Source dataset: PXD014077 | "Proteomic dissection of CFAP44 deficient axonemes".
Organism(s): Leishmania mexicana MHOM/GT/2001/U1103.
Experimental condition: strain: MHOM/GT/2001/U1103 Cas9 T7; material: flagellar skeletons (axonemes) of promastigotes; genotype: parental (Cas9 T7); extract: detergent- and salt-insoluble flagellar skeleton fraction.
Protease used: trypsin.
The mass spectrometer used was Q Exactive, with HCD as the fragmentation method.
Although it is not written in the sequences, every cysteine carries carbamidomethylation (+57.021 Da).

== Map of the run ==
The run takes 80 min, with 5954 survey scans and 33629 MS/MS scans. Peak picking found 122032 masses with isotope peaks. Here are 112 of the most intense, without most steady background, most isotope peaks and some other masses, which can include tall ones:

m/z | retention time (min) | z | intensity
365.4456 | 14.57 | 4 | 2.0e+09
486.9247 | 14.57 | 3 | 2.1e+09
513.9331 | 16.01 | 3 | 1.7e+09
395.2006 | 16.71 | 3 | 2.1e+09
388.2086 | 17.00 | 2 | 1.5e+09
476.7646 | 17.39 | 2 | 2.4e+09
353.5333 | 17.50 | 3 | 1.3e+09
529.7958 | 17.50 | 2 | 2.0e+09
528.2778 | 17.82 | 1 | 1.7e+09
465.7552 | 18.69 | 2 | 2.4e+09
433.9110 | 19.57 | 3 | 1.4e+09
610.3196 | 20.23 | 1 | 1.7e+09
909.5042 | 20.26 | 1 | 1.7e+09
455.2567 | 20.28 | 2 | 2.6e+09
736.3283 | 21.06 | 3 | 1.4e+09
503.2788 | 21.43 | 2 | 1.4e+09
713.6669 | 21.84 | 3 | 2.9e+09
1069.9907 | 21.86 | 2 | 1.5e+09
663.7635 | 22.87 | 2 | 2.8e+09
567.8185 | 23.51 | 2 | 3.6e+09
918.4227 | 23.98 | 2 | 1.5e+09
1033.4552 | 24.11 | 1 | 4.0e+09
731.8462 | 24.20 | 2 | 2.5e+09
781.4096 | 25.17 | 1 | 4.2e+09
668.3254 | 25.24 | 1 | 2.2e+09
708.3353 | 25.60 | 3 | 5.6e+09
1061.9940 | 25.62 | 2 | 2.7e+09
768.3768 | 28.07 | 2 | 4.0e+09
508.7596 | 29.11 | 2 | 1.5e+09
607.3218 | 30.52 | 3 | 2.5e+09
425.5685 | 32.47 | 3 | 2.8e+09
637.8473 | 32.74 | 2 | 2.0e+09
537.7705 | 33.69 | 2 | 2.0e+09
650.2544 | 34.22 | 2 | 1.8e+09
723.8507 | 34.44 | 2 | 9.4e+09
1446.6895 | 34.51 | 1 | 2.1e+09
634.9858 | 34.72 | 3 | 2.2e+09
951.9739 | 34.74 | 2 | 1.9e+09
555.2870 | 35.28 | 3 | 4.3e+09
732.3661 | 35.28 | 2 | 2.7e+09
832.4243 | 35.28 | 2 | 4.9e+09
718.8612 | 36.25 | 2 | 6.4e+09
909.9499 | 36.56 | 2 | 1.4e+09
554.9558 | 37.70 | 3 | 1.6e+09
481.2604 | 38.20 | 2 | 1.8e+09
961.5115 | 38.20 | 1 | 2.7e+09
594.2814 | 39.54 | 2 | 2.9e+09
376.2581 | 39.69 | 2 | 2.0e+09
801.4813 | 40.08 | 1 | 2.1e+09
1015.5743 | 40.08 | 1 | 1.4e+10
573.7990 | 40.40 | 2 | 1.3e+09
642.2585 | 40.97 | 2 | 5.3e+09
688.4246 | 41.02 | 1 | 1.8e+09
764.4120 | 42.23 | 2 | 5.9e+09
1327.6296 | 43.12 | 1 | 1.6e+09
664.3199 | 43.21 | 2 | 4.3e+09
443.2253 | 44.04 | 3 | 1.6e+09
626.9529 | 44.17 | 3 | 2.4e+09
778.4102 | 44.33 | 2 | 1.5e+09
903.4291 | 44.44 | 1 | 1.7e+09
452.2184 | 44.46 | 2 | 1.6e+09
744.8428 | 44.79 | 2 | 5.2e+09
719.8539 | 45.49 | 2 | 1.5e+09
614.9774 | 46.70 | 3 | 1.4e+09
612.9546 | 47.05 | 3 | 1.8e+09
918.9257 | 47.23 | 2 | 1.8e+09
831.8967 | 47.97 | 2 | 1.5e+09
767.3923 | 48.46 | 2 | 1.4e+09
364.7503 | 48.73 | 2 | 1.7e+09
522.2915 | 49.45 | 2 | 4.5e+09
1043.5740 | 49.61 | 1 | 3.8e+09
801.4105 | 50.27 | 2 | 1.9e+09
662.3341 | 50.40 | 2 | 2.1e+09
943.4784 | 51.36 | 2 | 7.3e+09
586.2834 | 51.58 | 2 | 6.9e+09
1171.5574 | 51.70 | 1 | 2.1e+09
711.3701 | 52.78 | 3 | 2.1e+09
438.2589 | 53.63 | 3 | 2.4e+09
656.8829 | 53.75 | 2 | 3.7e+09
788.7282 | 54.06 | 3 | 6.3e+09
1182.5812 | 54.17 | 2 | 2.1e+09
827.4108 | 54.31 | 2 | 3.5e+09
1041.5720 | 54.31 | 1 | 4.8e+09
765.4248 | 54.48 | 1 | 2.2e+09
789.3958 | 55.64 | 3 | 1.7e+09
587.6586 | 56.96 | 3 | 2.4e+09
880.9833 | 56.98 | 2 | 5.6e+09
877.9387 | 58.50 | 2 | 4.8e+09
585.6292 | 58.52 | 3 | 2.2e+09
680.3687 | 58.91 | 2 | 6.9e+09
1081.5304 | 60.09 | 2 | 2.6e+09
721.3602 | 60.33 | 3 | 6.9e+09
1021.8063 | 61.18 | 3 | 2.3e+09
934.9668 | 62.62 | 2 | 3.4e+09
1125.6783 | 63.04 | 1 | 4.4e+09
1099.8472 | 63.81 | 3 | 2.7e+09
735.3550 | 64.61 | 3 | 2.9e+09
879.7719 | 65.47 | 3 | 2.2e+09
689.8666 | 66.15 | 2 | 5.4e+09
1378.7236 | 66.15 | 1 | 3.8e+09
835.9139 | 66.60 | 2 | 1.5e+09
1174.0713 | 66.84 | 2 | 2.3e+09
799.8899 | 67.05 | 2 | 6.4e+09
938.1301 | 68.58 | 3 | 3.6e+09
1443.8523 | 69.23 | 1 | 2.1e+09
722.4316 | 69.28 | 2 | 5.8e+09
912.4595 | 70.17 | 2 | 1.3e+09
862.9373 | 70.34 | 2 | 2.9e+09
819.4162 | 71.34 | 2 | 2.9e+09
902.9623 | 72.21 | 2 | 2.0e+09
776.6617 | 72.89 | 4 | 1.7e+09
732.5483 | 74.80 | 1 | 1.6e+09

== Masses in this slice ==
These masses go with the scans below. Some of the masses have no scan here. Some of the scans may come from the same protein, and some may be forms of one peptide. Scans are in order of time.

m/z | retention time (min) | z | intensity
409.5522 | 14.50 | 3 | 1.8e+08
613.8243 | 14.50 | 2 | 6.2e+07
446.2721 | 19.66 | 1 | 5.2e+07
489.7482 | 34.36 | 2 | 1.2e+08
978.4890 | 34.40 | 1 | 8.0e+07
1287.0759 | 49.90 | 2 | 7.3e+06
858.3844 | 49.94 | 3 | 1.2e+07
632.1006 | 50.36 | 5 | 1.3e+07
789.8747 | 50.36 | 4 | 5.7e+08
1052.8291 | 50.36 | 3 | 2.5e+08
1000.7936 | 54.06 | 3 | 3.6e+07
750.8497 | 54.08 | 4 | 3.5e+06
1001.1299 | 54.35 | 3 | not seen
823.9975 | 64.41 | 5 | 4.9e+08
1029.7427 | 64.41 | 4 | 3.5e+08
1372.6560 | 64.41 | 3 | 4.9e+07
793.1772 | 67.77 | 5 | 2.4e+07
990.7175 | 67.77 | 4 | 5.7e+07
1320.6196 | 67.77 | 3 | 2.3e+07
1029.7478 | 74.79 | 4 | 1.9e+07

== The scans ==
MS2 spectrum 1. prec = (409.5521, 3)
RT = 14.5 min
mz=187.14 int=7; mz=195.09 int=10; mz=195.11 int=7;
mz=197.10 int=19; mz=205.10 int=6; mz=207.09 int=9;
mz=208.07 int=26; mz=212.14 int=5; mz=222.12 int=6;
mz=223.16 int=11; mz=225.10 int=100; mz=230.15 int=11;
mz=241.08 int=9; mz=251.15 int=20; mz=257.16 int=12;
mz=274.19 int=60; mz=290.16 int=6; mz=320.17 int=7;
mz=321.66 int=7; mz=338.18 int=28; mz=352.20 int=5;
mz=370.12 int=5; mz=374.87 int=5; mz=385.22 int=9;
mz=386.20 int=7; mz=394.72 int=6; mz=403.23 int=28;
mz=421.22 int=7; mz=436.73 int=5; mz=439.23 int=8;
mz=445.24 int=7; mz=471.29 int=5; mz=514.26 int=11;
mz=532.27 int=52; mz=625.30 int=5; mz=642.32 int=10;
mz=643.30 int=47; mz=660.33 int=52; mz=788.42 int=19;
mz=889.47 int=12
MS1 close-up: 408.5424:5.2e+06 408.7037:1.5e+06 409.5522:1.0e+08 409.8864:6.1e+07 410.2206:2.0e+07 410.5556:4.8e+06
Best candidate: SHLTKQEEVR (0.90)
Source protein: Paraflagellar rod protein 1D (LMXM_08_29_1760, E9ALP7)
Ions assigned:
a2	197.10
b2-H2O	207.09
internal TK-H2O	212.14
internal HL-CO	223.16
b2	225.10
internal TK	230.15
internal HL	251.15
y2-NH3	257.16
y2	274.19
b3-H2O	320.17
y5-H2O²⁺	321.66
b3	338.18
internal HLT	352.20
y3-H2O	385.22
y3-NH3	386.20
y6²⁺	394.72
y3	403.23
b4-H2O	421.22
y7-NH3²⁺	436.73
b4	439.23
y7²⁺	445.24
internal LTKQ	471.29
y4-H2O	514.26
y4	532.27
y5-H2O	642.32
y5-NH3	643.30
y5	660.33
y6	788.42
y7	889.47

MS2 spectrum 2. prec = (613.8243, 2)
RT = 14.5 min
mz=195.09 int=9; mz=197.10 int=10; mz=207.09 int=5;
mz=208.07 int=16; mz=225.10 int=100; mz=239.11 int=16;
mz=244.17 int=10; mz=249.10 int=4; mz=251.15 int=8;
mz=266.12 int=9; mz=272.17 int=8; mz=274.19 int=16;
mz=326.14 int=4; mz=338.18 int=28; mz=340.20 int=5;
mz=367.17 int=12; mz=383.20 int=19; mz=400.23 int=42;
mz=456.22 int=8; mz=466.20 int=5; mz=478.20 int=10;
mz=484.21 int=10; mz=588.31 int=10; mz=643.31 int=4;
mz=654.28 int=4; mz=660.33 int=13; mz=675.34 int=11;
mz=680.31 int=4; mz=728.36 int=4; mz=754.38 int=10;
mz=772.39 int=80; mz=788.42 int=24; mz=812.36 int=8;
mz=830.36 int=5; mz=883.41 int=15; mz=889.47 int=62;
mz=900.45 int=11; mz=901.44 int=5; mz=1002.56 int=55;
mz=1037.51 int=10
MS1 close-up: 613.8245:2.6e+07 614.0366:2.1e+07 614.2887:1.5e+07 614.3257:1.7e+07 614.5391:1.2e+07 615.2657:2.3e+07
The same neutral mass as scan 1, in a different charge state and at about the same time. Recurring here: that scan's b2, b3, y2, y5, y6 and y7.
Best candidate: SHLTKQEEVR (0.90)
Source protein: Paraflagellar rod protein 1D (LMXM_08_29_1760, E9ALP7)
Ions assigned:
a2	197.10
b2-H2O	207.09
b2	225.10
internal HL	251.15
y2	274.19
b3	338.18
y5-NH3	643.31
y5	660.33
y6	788.42
y7	889.47
y8	1002.56

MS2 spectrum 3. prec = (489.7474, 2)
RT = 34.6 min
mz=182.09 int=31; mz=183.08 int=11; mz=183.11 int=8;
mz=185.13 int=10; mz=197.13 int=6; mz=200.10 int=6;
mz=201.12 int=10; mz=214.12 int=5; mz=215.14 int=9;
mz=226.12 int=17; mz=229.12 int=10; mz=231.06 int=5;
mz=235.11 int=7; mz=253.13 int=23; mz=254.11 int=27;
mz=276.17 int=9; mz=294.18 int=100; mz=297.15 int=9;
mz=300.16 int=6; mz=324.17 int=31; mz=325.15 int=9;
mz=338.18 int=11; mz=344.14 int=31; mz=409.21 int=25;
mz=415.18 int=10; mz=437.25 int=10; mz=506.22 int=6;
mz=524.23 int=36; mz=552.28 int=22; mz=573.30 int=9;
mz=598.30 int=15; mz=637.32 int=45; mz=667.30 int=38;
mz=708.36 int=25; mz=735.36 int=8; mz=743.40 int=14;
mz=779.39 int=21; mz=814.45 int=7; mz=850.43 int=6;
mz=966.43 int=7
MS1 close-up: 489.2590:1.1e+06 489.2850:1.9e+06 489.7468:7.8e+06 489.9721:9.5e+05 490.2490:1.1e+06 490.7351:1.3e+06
Best candidate: QAAALDDFK (0.99)
Source protein: Paraflagellar rod protein 1D (LMXM_08_29_1760, E9ALP7)
Ions assigned:
b2-H2O	182.09
b2-NH3	183.08
internal AL	185.13
b2	200.10
internal LD-CO	201.12
internal AAA	214.12
internal LD	229.12
internal DD	231.06
b3-H2O	253.13
b3-NH3	254.11
y2-H2O	276.17
y2	294.18
internal ALD	300.16
b4-H2O	324.17
b4-NH3	325.15
internal LDD	344.14
y3	409.21
internal ALDD	415.18
b5-H2O	437.25
y4-H2O	506.22
y4	524.23
b6-H2O	552.28
y5	637.32
b7-H2O	667.30
y6	708.36
y7	779.39
y8	850.43

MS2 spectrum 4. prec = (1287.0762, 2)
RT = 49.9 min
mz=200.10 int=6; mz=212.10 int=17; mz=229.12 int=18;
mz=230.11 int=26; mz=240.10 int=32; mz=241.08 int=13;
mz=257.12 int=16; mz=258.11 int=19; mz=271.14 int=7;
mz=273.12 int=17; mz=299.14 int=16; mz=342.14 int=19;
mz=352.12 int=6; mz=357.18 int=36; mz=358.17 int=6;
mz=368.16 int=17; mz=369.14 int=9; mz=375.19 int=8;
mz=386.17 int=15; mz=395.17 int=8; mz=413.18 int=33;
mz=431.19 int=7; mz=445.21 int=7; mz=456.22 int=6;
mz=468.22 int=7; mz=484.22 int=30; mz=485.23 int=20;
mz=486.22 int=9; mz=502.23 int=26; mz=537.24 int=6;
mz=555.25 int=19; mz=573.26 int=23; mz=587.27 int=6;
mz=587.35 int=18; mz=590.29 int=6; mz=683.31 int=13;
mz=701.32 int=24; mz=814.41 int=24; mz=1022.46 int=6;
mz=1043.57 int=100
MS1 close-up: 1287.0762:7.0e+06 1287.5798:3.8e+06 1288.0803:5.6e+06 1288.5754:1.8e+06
Best candidate: SGGASAAAQITSGSMNADYAASTQQEV (0.90)
Source protein: Paraflagellar rod protein 1D (LMXM_08_29_1760, E9ALP7)
Ions assigned:
internal AQ	200.10
internal TQ-H2O	212.10
y2-H2O	229.12
internal TQ	230.11
internal QE-H2O	240.10
internal QQ	257.12
internal QE	258.11
internal AAQ	271.14
b4	273.12
b5-H2O	342.14
y3-H2O	357.18
y3-NH3	358.17
internal QQE-H2O	368.16
y3	375.19
internal QQE	386.17
b6-H2O	413.18
b6	431.19
internal STQQ	445.21
b7-H2O	484.22
y4-H2O	485.23
y4-NH3	486.22
b7	502.23
b8-H2O	555.25
b8	573.26
y5-NH3	587.27
b9-H2O	683.31
b9	701.32
b10	814.41

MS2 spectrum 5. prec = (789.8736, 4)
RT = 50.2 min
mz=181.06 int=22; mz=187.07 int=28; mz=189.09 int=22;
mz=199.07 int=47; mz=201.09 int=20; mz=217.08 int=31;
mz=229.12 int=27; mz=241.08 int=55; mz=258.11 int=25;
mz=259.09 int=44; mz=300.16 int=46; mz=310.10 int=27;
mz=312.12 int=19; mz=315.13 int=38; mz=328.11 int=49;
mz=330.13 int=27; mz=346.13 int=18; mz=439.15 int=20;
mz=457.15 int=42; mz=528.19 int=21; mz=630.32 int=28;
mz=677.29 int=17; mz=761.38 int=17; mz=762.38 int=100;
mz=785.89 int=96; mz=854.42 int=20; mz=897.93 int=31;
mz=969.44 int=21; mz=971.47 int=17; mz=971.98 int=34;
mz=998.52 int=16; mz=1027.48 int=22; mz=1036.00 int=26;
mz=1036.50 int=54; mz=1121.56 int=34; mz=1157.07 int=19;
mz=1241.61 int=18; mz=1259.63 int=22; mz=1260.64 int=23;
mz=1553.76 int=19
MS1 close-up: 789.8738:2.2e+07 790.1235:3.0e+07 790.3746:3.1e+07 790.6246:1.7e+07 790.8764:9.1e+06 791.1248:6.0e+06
Best candidate: ESEEALDAAGIEFSHPVDENNEEVLTRR (0.90)
Source protein: Paraflagellar rod protein 1D (LMXM_08_29_1760, E9ALP7)
Ions assigned:
internal DA	187.07
a2	189.09
b2-H2O	199.07
internal EA	201.09
b2	217.08
internal LD	229.12
internal EE-H2O	241.08
internal DAA	258.11
internal EE	259.09
internal ALD	300.16
internal EEA-H2O	312.12
internal DAAG	315.13
b3-H2O	328.11
internal EEA	330.13
b3	346.13
b4-H2O	457.15
b5-H2O	528.19
y10²⁺	630.32
y13²⁺	785.89
y14²⁺	854.42
y15²⁺	897.93
y16²⁺	971.47
y16²⁺ iso1	971.98
y8-H2O	998.52
y17-NH3²⁺	1027.48
y17²⁺	1036.00
y17²⁺ iso1	1036.50
y10-H2O	1241.61
y10	1259.63
y10 iso1	1260.64
y13-NH3	1553.76

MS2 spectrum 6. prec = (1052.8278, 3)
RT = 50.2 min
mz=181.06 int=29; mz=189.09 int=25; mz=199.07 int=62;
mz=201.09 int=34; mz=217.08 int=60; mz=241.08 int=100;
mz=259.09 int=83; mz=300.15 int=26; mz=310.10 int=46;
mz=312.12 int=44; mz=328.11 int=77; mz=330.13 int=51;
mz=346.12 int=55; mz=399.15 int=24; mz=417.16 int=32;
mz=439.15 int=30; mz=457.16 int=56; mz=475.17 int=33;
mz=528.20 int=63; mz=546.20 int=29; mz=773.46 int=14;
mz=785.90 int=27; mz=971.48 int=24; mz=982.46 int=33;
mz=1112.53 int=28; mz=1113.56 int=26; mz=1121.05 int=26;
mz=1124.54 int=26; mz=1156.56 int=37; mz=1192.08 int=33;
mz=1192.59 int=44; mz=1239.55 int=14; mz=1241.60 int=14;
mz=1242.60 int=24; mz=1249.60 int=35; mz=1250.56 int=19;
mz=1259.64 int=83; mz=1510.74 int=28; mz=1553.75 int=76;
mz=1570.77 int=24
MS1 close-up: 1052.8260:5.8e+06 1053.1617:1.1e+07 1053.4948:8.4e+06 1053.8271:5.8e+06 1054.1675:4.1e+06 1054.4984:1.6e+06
The same neutral mass as scan 5, at another charge and at about the same time. The peaks in common include that scan's b2, b3, y10, y13²⁺ and y16²⁺.
Best candidate: ESEEALDAAGIEFSHPVDENNEEVLTRR (0.90)
Source protein: Paraflagellar rod protein 1D (LMXM_08_29_1760, E9ALP7)
Ions assigned:
a2	189.09
b2-H2O	199.07
internal EA	201.09
b2	217.08
internal EE-H2O	241.08
internal EE	259.09
internal ALD	300.15
internal EEA-H2O	312.12
b3-H2O	328.11
internal EEA	330.13
b3	346.12
internal SEEA	417.16
b4-H2O	457.16
b4	475.17
b5-H2O	528.20
b5	546.20
y6	773.46
y13²⁺	785.90
y16²⁺	971.48
y19-NH3²⁺	1112.53
y9-NH3	1113.56
y19²⁺	1121.05
y20²⁺	1156.56
y21²⁺	1192.08
y10-NH3	1242.60
y22²⁺	1249.60
y10	1259.64
y13-NH3	1553.75
y13	1570.77

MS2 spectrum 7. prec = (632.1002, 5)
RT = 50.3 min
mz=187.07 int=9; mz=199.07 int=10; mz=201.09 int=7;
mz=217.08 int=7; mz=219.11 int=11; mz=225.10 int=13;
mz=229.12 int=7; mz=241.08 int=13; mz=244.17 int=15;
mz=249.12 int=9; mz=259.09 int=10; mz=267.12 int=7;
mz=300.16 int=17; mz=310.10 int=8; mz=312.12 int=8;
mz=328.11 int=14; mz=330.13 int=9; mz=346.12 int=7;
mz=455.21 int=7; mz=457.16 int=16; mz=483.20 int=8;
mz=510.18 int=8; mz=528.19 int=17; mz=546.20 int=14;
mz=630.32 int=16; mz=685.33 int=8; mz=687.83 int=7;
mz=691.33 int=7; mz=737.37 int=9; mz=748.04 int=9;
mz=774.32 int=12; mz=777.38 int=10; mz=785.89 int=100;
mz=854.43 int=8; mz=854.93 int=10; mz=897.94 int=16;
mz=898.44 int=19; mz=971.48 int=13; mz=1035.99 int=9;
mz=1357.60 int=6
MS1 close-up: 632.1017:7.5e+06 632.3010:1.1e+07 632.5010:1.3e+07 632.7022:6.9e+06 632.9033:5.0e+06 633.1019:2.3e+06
Same neutral mass as scan 5, at another charge and at about the same time. Recurring here: scan 5's b2, b3, y10²⁺, y13²⁺, y14²⁺, y15²⁺, y16²⁺ and y17²⁺.
Best candidate: ESEEALDAAGIEFSHPVDENNEEVLTRR (0.90)
Source protein: Paraflagellar rod protein 1D (LMXM_08_29_1760, E9ALP7)
Ions assigned:
internal DA	187.07
b2-H2O	199.07
internal EA	201.09
b2	217.08
internal SH	225.10
internal LD	229.12
internal EE-H2O	241.08
internal EE	259.09
internal ALD	300.16
internal EEA-H2O	312.12
b3-H2O	328.11
internal EEA	330.13
b3	346.12
b4-H2O	457.16
b5-H2O	528.19
b5	546.20
y10²⁺	630.32
y11²⁺	687.83
y12²⁺	737.37
b7	774.32
y13-NH3²⁺	777.38
y13²⁺	785.89
y14²⁺	854.43
y14²⁺ iso1	854.93
y15²⁺	897.94
y15²⁺ iso1	898.44
y16²⁺	971.48
y17²⁺	1035.99

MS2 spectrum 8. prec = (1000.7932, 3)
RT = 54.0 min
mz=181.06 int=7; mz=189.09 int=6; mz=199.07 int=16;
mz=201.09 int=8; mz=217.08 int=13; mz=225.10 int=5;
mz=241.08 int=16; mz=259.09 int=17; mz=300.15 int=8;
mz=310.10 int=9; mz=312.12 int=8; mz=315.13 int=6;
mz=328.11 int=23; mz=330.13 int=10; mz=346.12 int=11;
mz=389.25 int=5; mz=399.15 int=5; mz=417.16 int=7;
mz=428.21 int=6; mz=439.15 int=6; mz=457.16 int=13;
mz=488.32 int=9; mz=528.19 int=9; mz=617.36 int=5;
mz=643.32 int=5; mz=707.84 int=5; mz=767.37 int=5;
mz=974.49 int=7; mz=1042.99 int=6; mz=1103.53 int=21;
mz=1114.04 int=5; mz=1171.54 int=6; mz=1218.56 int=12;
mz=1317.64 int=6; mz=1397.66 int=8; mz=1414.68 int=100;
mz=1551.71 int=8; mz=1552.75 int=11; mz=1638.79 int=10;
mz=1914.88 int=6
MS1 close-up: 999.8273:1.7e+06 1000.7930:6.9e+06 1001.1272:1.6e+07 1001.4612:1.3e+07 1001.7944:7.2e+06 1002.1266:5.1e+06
Relative to scan 6, this peptide measures about 156.10 Da lighter. Shared peaks include that scan's b2 and b3. Shifted by that mass, divided by the ion's charge: scan 6's y6 to 617.36 (y5 here), y10 to 1103.53 (y9 here), y13 to 1414.68 (y12 here), y13²⁺ to 707.84 (y12²⁺ here), y19²⁺ to 1042.99 (y18²⁺ here).
Best candidate: ESEEALDAAGIEFSHPVDENNEEVLTR (0.99)
Source protein: Paraflagellar rod protein 1D (LMXM_08_29_1760, E9ALP7)
Ions assigned:
a2	189.09
b2-H2O	199.07
internal EA	201.09
b2	217.08
internal SH	225.10
internal EE-H2O	241.08
internal EE	259.09
internal ALD	300.15
internal EEA-H2O	312.12
internal DAAG	315.13
b3-H2O	328.11
internal EEA	330.13
b3	346.12
y3	389.25
internal SEEA	417.16
b4-H2O	457.16
y4	488.32
b5-H2O	528.19
y5	617.36
y12²⁺	707.84
y13-H2O²⁺	767.37
y8	974.49
y18²⁺	1042.99
y9	1103.53
y20²⁺	1114.04
y21²⁺	1171.54
y10	1218.56
y11	1317.64
y12-NH3	1397.66
y12	1414.68
y13	1551.71
y14	1638.79
y16	1914.88

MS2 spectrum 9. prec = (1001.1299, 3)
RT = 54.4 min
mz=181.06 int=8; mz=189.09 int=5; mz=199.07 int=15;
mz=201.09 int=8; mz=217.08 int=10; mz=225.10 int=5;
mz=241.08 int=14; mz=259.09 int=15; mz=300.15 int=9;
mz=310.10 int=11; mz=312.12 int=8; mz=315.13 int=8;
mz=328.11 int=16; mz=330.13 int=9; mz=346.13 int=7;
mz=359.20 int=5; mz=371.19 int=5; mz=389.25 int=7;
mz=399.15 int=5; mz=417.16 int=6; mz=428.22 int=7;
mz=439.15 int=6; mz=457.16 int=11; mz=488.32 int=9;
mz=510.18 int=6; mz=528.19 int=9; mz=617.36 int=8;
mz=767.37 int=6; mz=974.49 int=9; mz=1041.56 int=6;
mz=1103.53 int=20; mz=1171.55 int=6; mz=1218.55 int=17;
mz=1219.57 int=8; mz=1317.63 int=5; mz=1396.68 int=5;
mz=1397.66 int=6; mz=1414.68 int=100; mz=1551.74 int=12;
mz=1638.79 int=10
Best candidate: ESEEALDAAGIEFSHPVDENNEEVLTR as its M+1 isotope (0.99)
Source protein: Paraflagellar rod protein 1D (LMXM_08_29_1760, E9ALP7)
Ions assigned:
a2	189.09
b2-H2O	199.07
internal EA	201.09
b2	217.08
internal SH	225.10
internal EE-H2O	241.08
internal EE	259.09
internal ALD	300.15
internal EEA-H2O	312.12
internal DAAG	315.13
b3-H2O	328.11
internal EEA	330.13
b3	346.13
internal ALDA	371.19
y3	389.25
internal SEEA	417.16
b4-H2O	457.16
y4	488.32
b5-H2O	528.19
y5	617.36
y13-H2O²⁺	767.37
y8	974.49
y9	1103.53
y21²⁺	1171.55
y10	1218.55
y22-NH3²⁺	1219.57
y11	1317.63
y12-H2O	1396.68
y12-NH3	1397.66
y12	1414.68
y13	1551.74
y14	1638.79

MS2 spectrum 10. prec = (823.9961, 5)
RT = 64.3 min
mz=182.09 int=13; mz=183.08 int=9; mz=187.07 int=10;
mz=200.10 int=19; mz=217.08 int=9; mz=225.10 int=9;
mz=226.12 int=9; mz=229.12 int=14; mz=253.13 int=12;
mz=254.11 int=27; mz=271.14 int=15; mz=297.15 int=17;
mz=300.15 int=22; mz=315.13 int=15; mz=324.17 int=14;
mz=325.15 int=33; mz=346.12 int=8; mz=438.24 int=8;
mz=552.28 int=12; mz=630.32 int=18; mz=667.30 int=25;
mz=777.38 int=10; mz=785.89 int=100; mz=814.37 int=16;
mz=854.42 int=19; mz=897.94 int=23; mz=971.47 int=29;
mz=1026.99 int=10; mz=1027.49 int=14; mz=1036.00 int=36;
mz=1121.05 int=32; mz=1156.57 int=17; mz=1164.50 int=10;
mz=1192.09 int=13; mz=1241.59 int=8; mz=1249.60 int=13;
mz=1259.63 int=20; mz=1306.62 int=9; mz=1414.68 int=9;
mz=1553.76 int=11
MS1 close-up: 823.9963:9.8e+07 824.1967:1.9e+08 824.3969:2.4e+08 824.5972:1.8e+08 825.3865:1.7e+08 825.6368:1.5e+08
Compared with scan 5, this peptide measures about 959.48 Da heavier. The peaks in common include that scan's y10, y10²⁺, y13²⁺, y14²⁺, y15²⁺, y16²⁺ and y17²⁺.
Best candidate: QAAALDDFKESEEALDAAGIEFSHPVDENNEEVLTRR (0.90)
Source protein: Paraflagellar rod protein 1D (LMXM_08_29_1760, E9ALP7)
Ions assigned:
b2-H2O	182.09
b2-NH3	183.08
internal DA	187.07
b2	200.10
internal ES	217.08
internal SH	225.10
internal LD	229.12
b3-H2O	253.13
b3-NH3	254.11
b3	271.14
internal ALD	300.15
internal DAAG	315.13
b4-H2O	324.17
b4-NH3	325.15
internal ESE	346.12
b5-NH3	438.24
b6-H2O	552.28
y10²⁺	630.32
b7-H2O	667.30
y13-NH3²⁺	777.38
y13²⁺	785.89
b8-H2O	814.37
y14²⁺	854.42
y15²⁺	897.94
y16²⁺	971.47
y17-H2O²⁺	1026.99
y17-NH3²⁺	1027.49
y17²⁺	1036.00
y19²⁺	1121.05
y20²⁺	1156.57
y21²⁺	1192.09
y22²⁺	1249.60
y10	1259.63
y13-NH3	1553.76

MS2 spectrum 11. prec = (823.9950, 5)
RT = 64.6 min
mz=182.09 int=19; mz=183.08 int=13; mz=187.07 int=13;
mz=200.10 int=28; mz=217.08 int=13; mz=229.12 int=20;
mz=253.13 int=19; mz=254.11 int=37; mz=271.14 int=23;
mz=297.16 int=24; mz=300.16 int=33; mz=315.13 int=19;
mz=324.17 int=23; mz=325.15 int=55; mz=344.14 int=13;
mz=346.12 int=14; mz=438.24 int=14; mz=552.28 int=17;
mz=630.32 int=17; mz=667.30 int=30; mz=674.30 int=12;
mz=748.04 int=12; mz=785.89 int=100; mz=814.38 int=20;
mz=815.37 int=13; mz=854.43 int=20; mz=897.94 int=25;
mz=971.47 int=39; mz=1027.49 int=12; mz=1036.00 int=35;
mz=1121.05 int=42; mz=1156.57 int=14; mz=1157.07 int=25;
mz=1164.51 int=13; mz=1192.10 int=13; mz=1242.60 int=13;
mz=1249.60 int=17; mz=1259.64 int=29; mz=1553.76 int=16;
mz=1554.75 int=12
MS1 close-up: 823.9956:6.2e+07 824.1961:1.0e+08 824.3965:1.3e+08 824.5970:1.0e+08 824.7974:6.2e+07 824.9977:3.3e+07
The same precursor as scan 10 and at about the same time. The peaks in common include that scan's y14²⁺, y15²⁺, y16²⁺, y17²⁺, y19²⁺, y20²⁺, y21²⁺ and y22²⁺.
Best candidate: QAAALDDFKESEEALDAAGIEFSHPVDENNEEVLTRR (0.90)
Source protein: Paraflagellar rod protein 1D (LMXM_08_29_1760, E9ALP7)
Ions assigned:
b2-H2O	182.09
b2-NH3	183.08
internal DA	187.07
b2	200.10
internal ES	217.08
internal LD	229.12
b3-H2O	253.13
b3-NH3	254.11
b3	271.14
internal ALD	300.16
internal DAAG	315.13
b4-H2O	324.17
b4-NH3	325.15
internal LDD	344.14
internal ESE	346.12
b5-NH3	438.24
b6-H2O	552.28
y10²⁺	630.32
b7-H2O	667.30
y13²⁺	785.89
b8-H2O	814.38
b8-NH3	815.37
y14²⁺	854.43
y15²⁺	897.94
y16²⁺	971.47
y17-NH3²⁺	1027.49
y17²⁺	1036.00
y19²⁺	1121.05
y20²⁺	1156.57
y20²⁺ iso1	1157.07
y21²⁺	1192.10
y10-NH3	1242.60
y22²⁺	1249.60
y10	1259.64
y13-NH3	1553.76

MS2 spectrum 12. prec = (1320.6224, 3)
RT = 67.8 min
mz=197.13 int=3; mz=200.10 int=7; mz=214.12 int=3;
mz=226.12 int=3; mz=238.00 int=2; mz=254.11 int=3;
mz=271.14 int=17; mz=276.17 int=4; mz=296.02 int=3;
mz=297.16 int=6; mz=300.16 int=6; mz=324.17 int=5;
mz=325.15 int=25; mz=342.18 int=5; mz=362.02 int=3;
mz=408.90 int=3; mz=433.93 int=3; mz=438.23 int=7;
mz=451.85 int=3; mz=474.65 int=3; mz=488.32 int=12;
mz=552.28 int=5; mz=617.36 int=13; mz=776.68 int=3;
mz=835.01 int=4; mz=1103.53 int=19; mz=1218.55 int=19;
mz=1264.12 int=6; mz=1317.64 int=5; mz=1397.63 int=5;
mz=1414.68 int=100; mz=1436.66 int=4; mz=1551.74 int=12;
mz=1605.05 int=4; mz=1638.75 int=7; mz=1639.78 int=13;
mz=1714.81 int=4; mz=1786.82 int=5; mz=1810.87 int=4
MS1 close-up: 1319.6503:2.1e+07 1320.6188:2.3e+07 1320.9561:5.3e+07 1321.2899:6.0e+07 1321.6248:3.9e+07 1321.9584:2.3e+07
Compared with scan 11, the neutral mass is about 156.09 Da lighter. The peaks in common include that scan's b2 and b3. Moved by the same mass, divided by the ion's charge: scan 11's y10 to 1103.53 (y9 here), y10²⁺ to 552.28 (y9²⁺ here).
Best candidate: QAAALDDFKESEEALDAAGIEFSHPVDENNEEVLTR (0.90)
Source protein: Paraflagellar rod protein 1D (LMXM_08_29_1760, E9ALP7)
Ions assigned:
internal PV	197.13
b2	200.10
internal AAA	214.12
b3-NH3	254.11
b3	271.14
y2	276.17
internal ALD	300.16
b4-H2O	324.17
b4-NH3	325.15
b4	342.18
b5-NH3	438.23
y4	488.32
y9²⁺	552.28
y5	617.36
y9	1103.53
y10	1218.55
y11	1317.64
y12	1414.68
y13	1551.74
y14	1638.75
b17-H2O	1786.82

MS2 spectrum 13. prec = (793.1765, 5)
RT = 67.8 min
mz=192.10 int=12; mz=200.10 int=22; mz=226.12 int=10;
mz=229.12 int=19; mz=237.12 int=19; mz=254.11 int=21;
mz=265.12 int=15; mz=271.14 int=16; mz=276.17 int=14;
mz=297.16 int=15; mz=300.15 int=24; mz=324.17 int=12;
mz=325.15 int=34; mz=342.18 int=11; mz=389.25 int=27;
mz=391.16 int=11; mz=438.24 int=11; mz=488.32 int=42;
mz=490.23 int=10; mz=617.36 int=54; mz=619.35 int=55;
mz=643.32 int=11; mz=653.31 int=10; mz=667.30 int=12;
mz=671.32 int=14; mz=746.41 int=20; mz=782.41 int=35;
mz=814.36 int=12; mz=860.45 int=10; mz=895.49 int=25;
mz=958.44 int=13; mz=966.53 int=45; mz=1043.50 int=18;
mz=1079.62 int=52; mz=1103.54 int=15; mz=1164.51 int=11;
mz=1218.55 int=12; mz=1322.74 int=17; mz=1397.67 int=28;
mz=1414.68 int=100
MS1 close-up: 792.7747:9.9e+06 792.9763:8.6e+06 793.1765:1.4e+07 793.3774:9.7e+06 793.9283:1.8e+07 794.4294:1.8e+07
Best candidate: QAAALDDFKESEEALDAAGIEFSHPVDENNEEVLTR as its M+2 isotope (0.90)
Source protein: Paraflagellar rod protein 1D (LMXM_08_29_1760, E9ALP7)
Ions assigned:
b2	200.10
internal LD	229.12
b3-NH3	254.11
b3	271.14
y2	276.17
internal ALD	300.15
b4-H2O	324.17
b4-NH3	325.15
b4	342.18
y3	389.25
b5-NH3	438.24
y4	488.32
y5	617.36
b12²⁺	653.31
b7-H2O	667.30
y6	746.41
b8-H2O	814.36
y7	860.45
b19-NH3²⁺	958.44
y28³⁺	1043.50
y9	1103.54
y10	1218.55
y12-NH3	1397.67
y12	1414.68

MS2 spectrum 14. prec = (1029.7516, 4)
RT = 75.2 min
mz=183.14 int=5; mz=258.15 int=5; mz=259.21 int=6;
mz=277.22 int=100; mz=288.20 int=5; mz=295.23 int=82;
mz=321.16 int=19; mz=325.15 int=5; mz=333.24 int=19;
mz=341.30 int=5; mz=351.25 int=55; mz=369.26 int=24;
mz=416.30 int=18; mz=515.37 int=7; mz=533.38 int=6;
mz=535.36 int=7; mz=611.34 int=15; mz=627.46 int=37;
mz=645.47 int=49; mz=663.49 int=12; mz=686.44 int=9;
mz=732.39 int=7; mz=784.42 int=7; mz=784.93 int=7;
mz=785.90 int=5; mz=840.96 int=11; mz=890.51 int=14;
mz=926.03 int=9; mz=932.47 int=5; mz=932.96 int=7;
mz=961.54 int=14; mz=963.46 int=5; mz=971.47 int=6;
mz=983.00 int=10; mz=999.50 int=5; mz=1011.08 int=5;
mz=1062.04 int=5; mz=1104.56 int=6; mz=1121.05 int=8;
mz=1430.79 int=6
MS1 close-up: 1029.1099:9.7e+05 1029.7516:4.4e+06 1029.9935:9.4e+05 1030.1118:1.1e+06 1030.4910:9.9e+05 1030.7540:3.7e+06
Same neutral mass as scan 10, at another charge, but 11 min later. Shared peaks include that scan's y13²⁺, y16²⁺ and y19²⁺.
Best candidate: QAAALDDFKESEEALDAAGIEFSHPVDENNEEVLTRR (0.60)
Source protein: Paraflagellar rod protein 1D (LMXM_08_29_1760, E9ALP7), if the peptide is right
Ions assigned:
b4-NH3	325.15
y13²⁺	785.90
y16²⁺	971.47
y19²⁺	1121.05

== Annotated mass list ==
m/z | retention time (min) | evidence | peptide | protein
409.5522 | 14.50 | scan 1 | SHLTKQEEVR | Paraflagellar rod protein 1D (E9ALP7)
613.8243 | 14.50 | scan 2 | SHLTKQEEVR | Paraflagellar rod protein 1D (E9ALP7)
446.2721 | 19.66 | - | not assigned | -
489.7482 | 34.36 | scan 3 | QAAALDDFK | Paraflagellar rod protein 1D (E9ALP7)
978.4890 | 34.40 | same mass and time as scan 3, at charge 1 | QAAALDDFK | Paraflagellar rod protein 1D (E9ALP7)
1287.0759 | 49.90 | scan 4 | SGGASAAAQITSGSMNADYAASTQQEV | Paraflagellar rod protein 1D (E9ALP7)
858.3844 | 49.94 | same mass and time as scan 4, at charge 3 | SGGASAAAQITSGSMNADYAASTQQEV | Paraflagellar rod protein 1D (E9ALP7)
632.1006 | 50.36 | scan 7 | ESEEALDAAGIEFSHPVDENNEEVLTRR | Paraflagellar rod protein 1D (E9ALP7)
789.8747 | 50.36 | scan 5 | ESEEALDAAGIEFSHPVDENNEEVLTRR | Paraflagellar rod protein 1D (E9ALP7)
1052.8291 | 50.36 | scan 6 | ESEEALDAAGIEFSHPVDENNEEVLTRR | Paraflagellar rod protein 1D (E9ALP7)
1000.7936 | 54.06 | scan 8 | ESEEALDAAGIEFSHPVDENNEEVLTR | Paraflagellar rod protein 1D (E9ALP7)
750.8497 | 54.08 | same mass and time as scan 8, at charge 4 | ESEEALDAAGIEFSHPVDENNEEVLTR | Paraflagellar rod protein 1D (E9ALP7)
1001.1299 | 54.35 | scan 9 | ESEEALDAAGIEFSHPVDENNEEVLTR as its M+1 isotope | Paraflagellar rod protein 1D (E9ALP7)
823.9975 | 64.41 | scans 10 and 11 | QAAALDDFKESEEALDAAGIEFSHPVDENNEEVLTRR | Paraflagellar rod protein 1D (E9ALP7)
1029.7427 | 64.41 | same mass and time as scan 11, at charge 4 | QAAALDDFKESEEALDAAGIEFSHPVDENNEEVLTRR | Paraflagellar rod protein 1D (E9ALP7)
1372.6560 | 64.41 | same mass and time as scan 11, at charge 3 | QAAALDDFKESEEALDAAGIEFSHPVDENNEEVLTRR | Paraflagellar rod protein 1D (E9ALP7)
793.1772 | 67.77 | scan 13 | QAAALDDFKESEEALDAAGIEFSHPVDENNEEVLTR as its M+2 isotope | Paraflagellar rod protein 1D (E9ALP7)
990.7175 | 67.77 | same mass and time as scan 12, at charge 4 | QAAALDDFKESEEALDAAGIEFSHPVDENNEEVLTR | Paraflagellar rod protein 1D (E9ALP7)
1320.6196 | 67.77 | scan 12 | QAAALDDFKESEEALDAAGIEFSHPVDENNEEVLTR | Paraflagellar rod protein 1D (E9ALP7)
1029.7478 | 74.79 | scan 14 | QAAALDDFKESEEALDAAGIEFSHPVDENNEEVLTRR (uncertain) | Paraflagellar rod protein 1D (E9ALP7), if the peptide is right

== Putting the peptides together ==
- Scans 1, 2, 3, 4, 5, 6, 7, 8, 9, 10, 11, 12 and 13: 7 peptides of Paraflagellar rod protein 1D (LMXM_08_29_1760, E9ALP7). These scans cover residues 500-536, 544-553 and 569-595 of its 595 residues. Scan 14 may belong here too.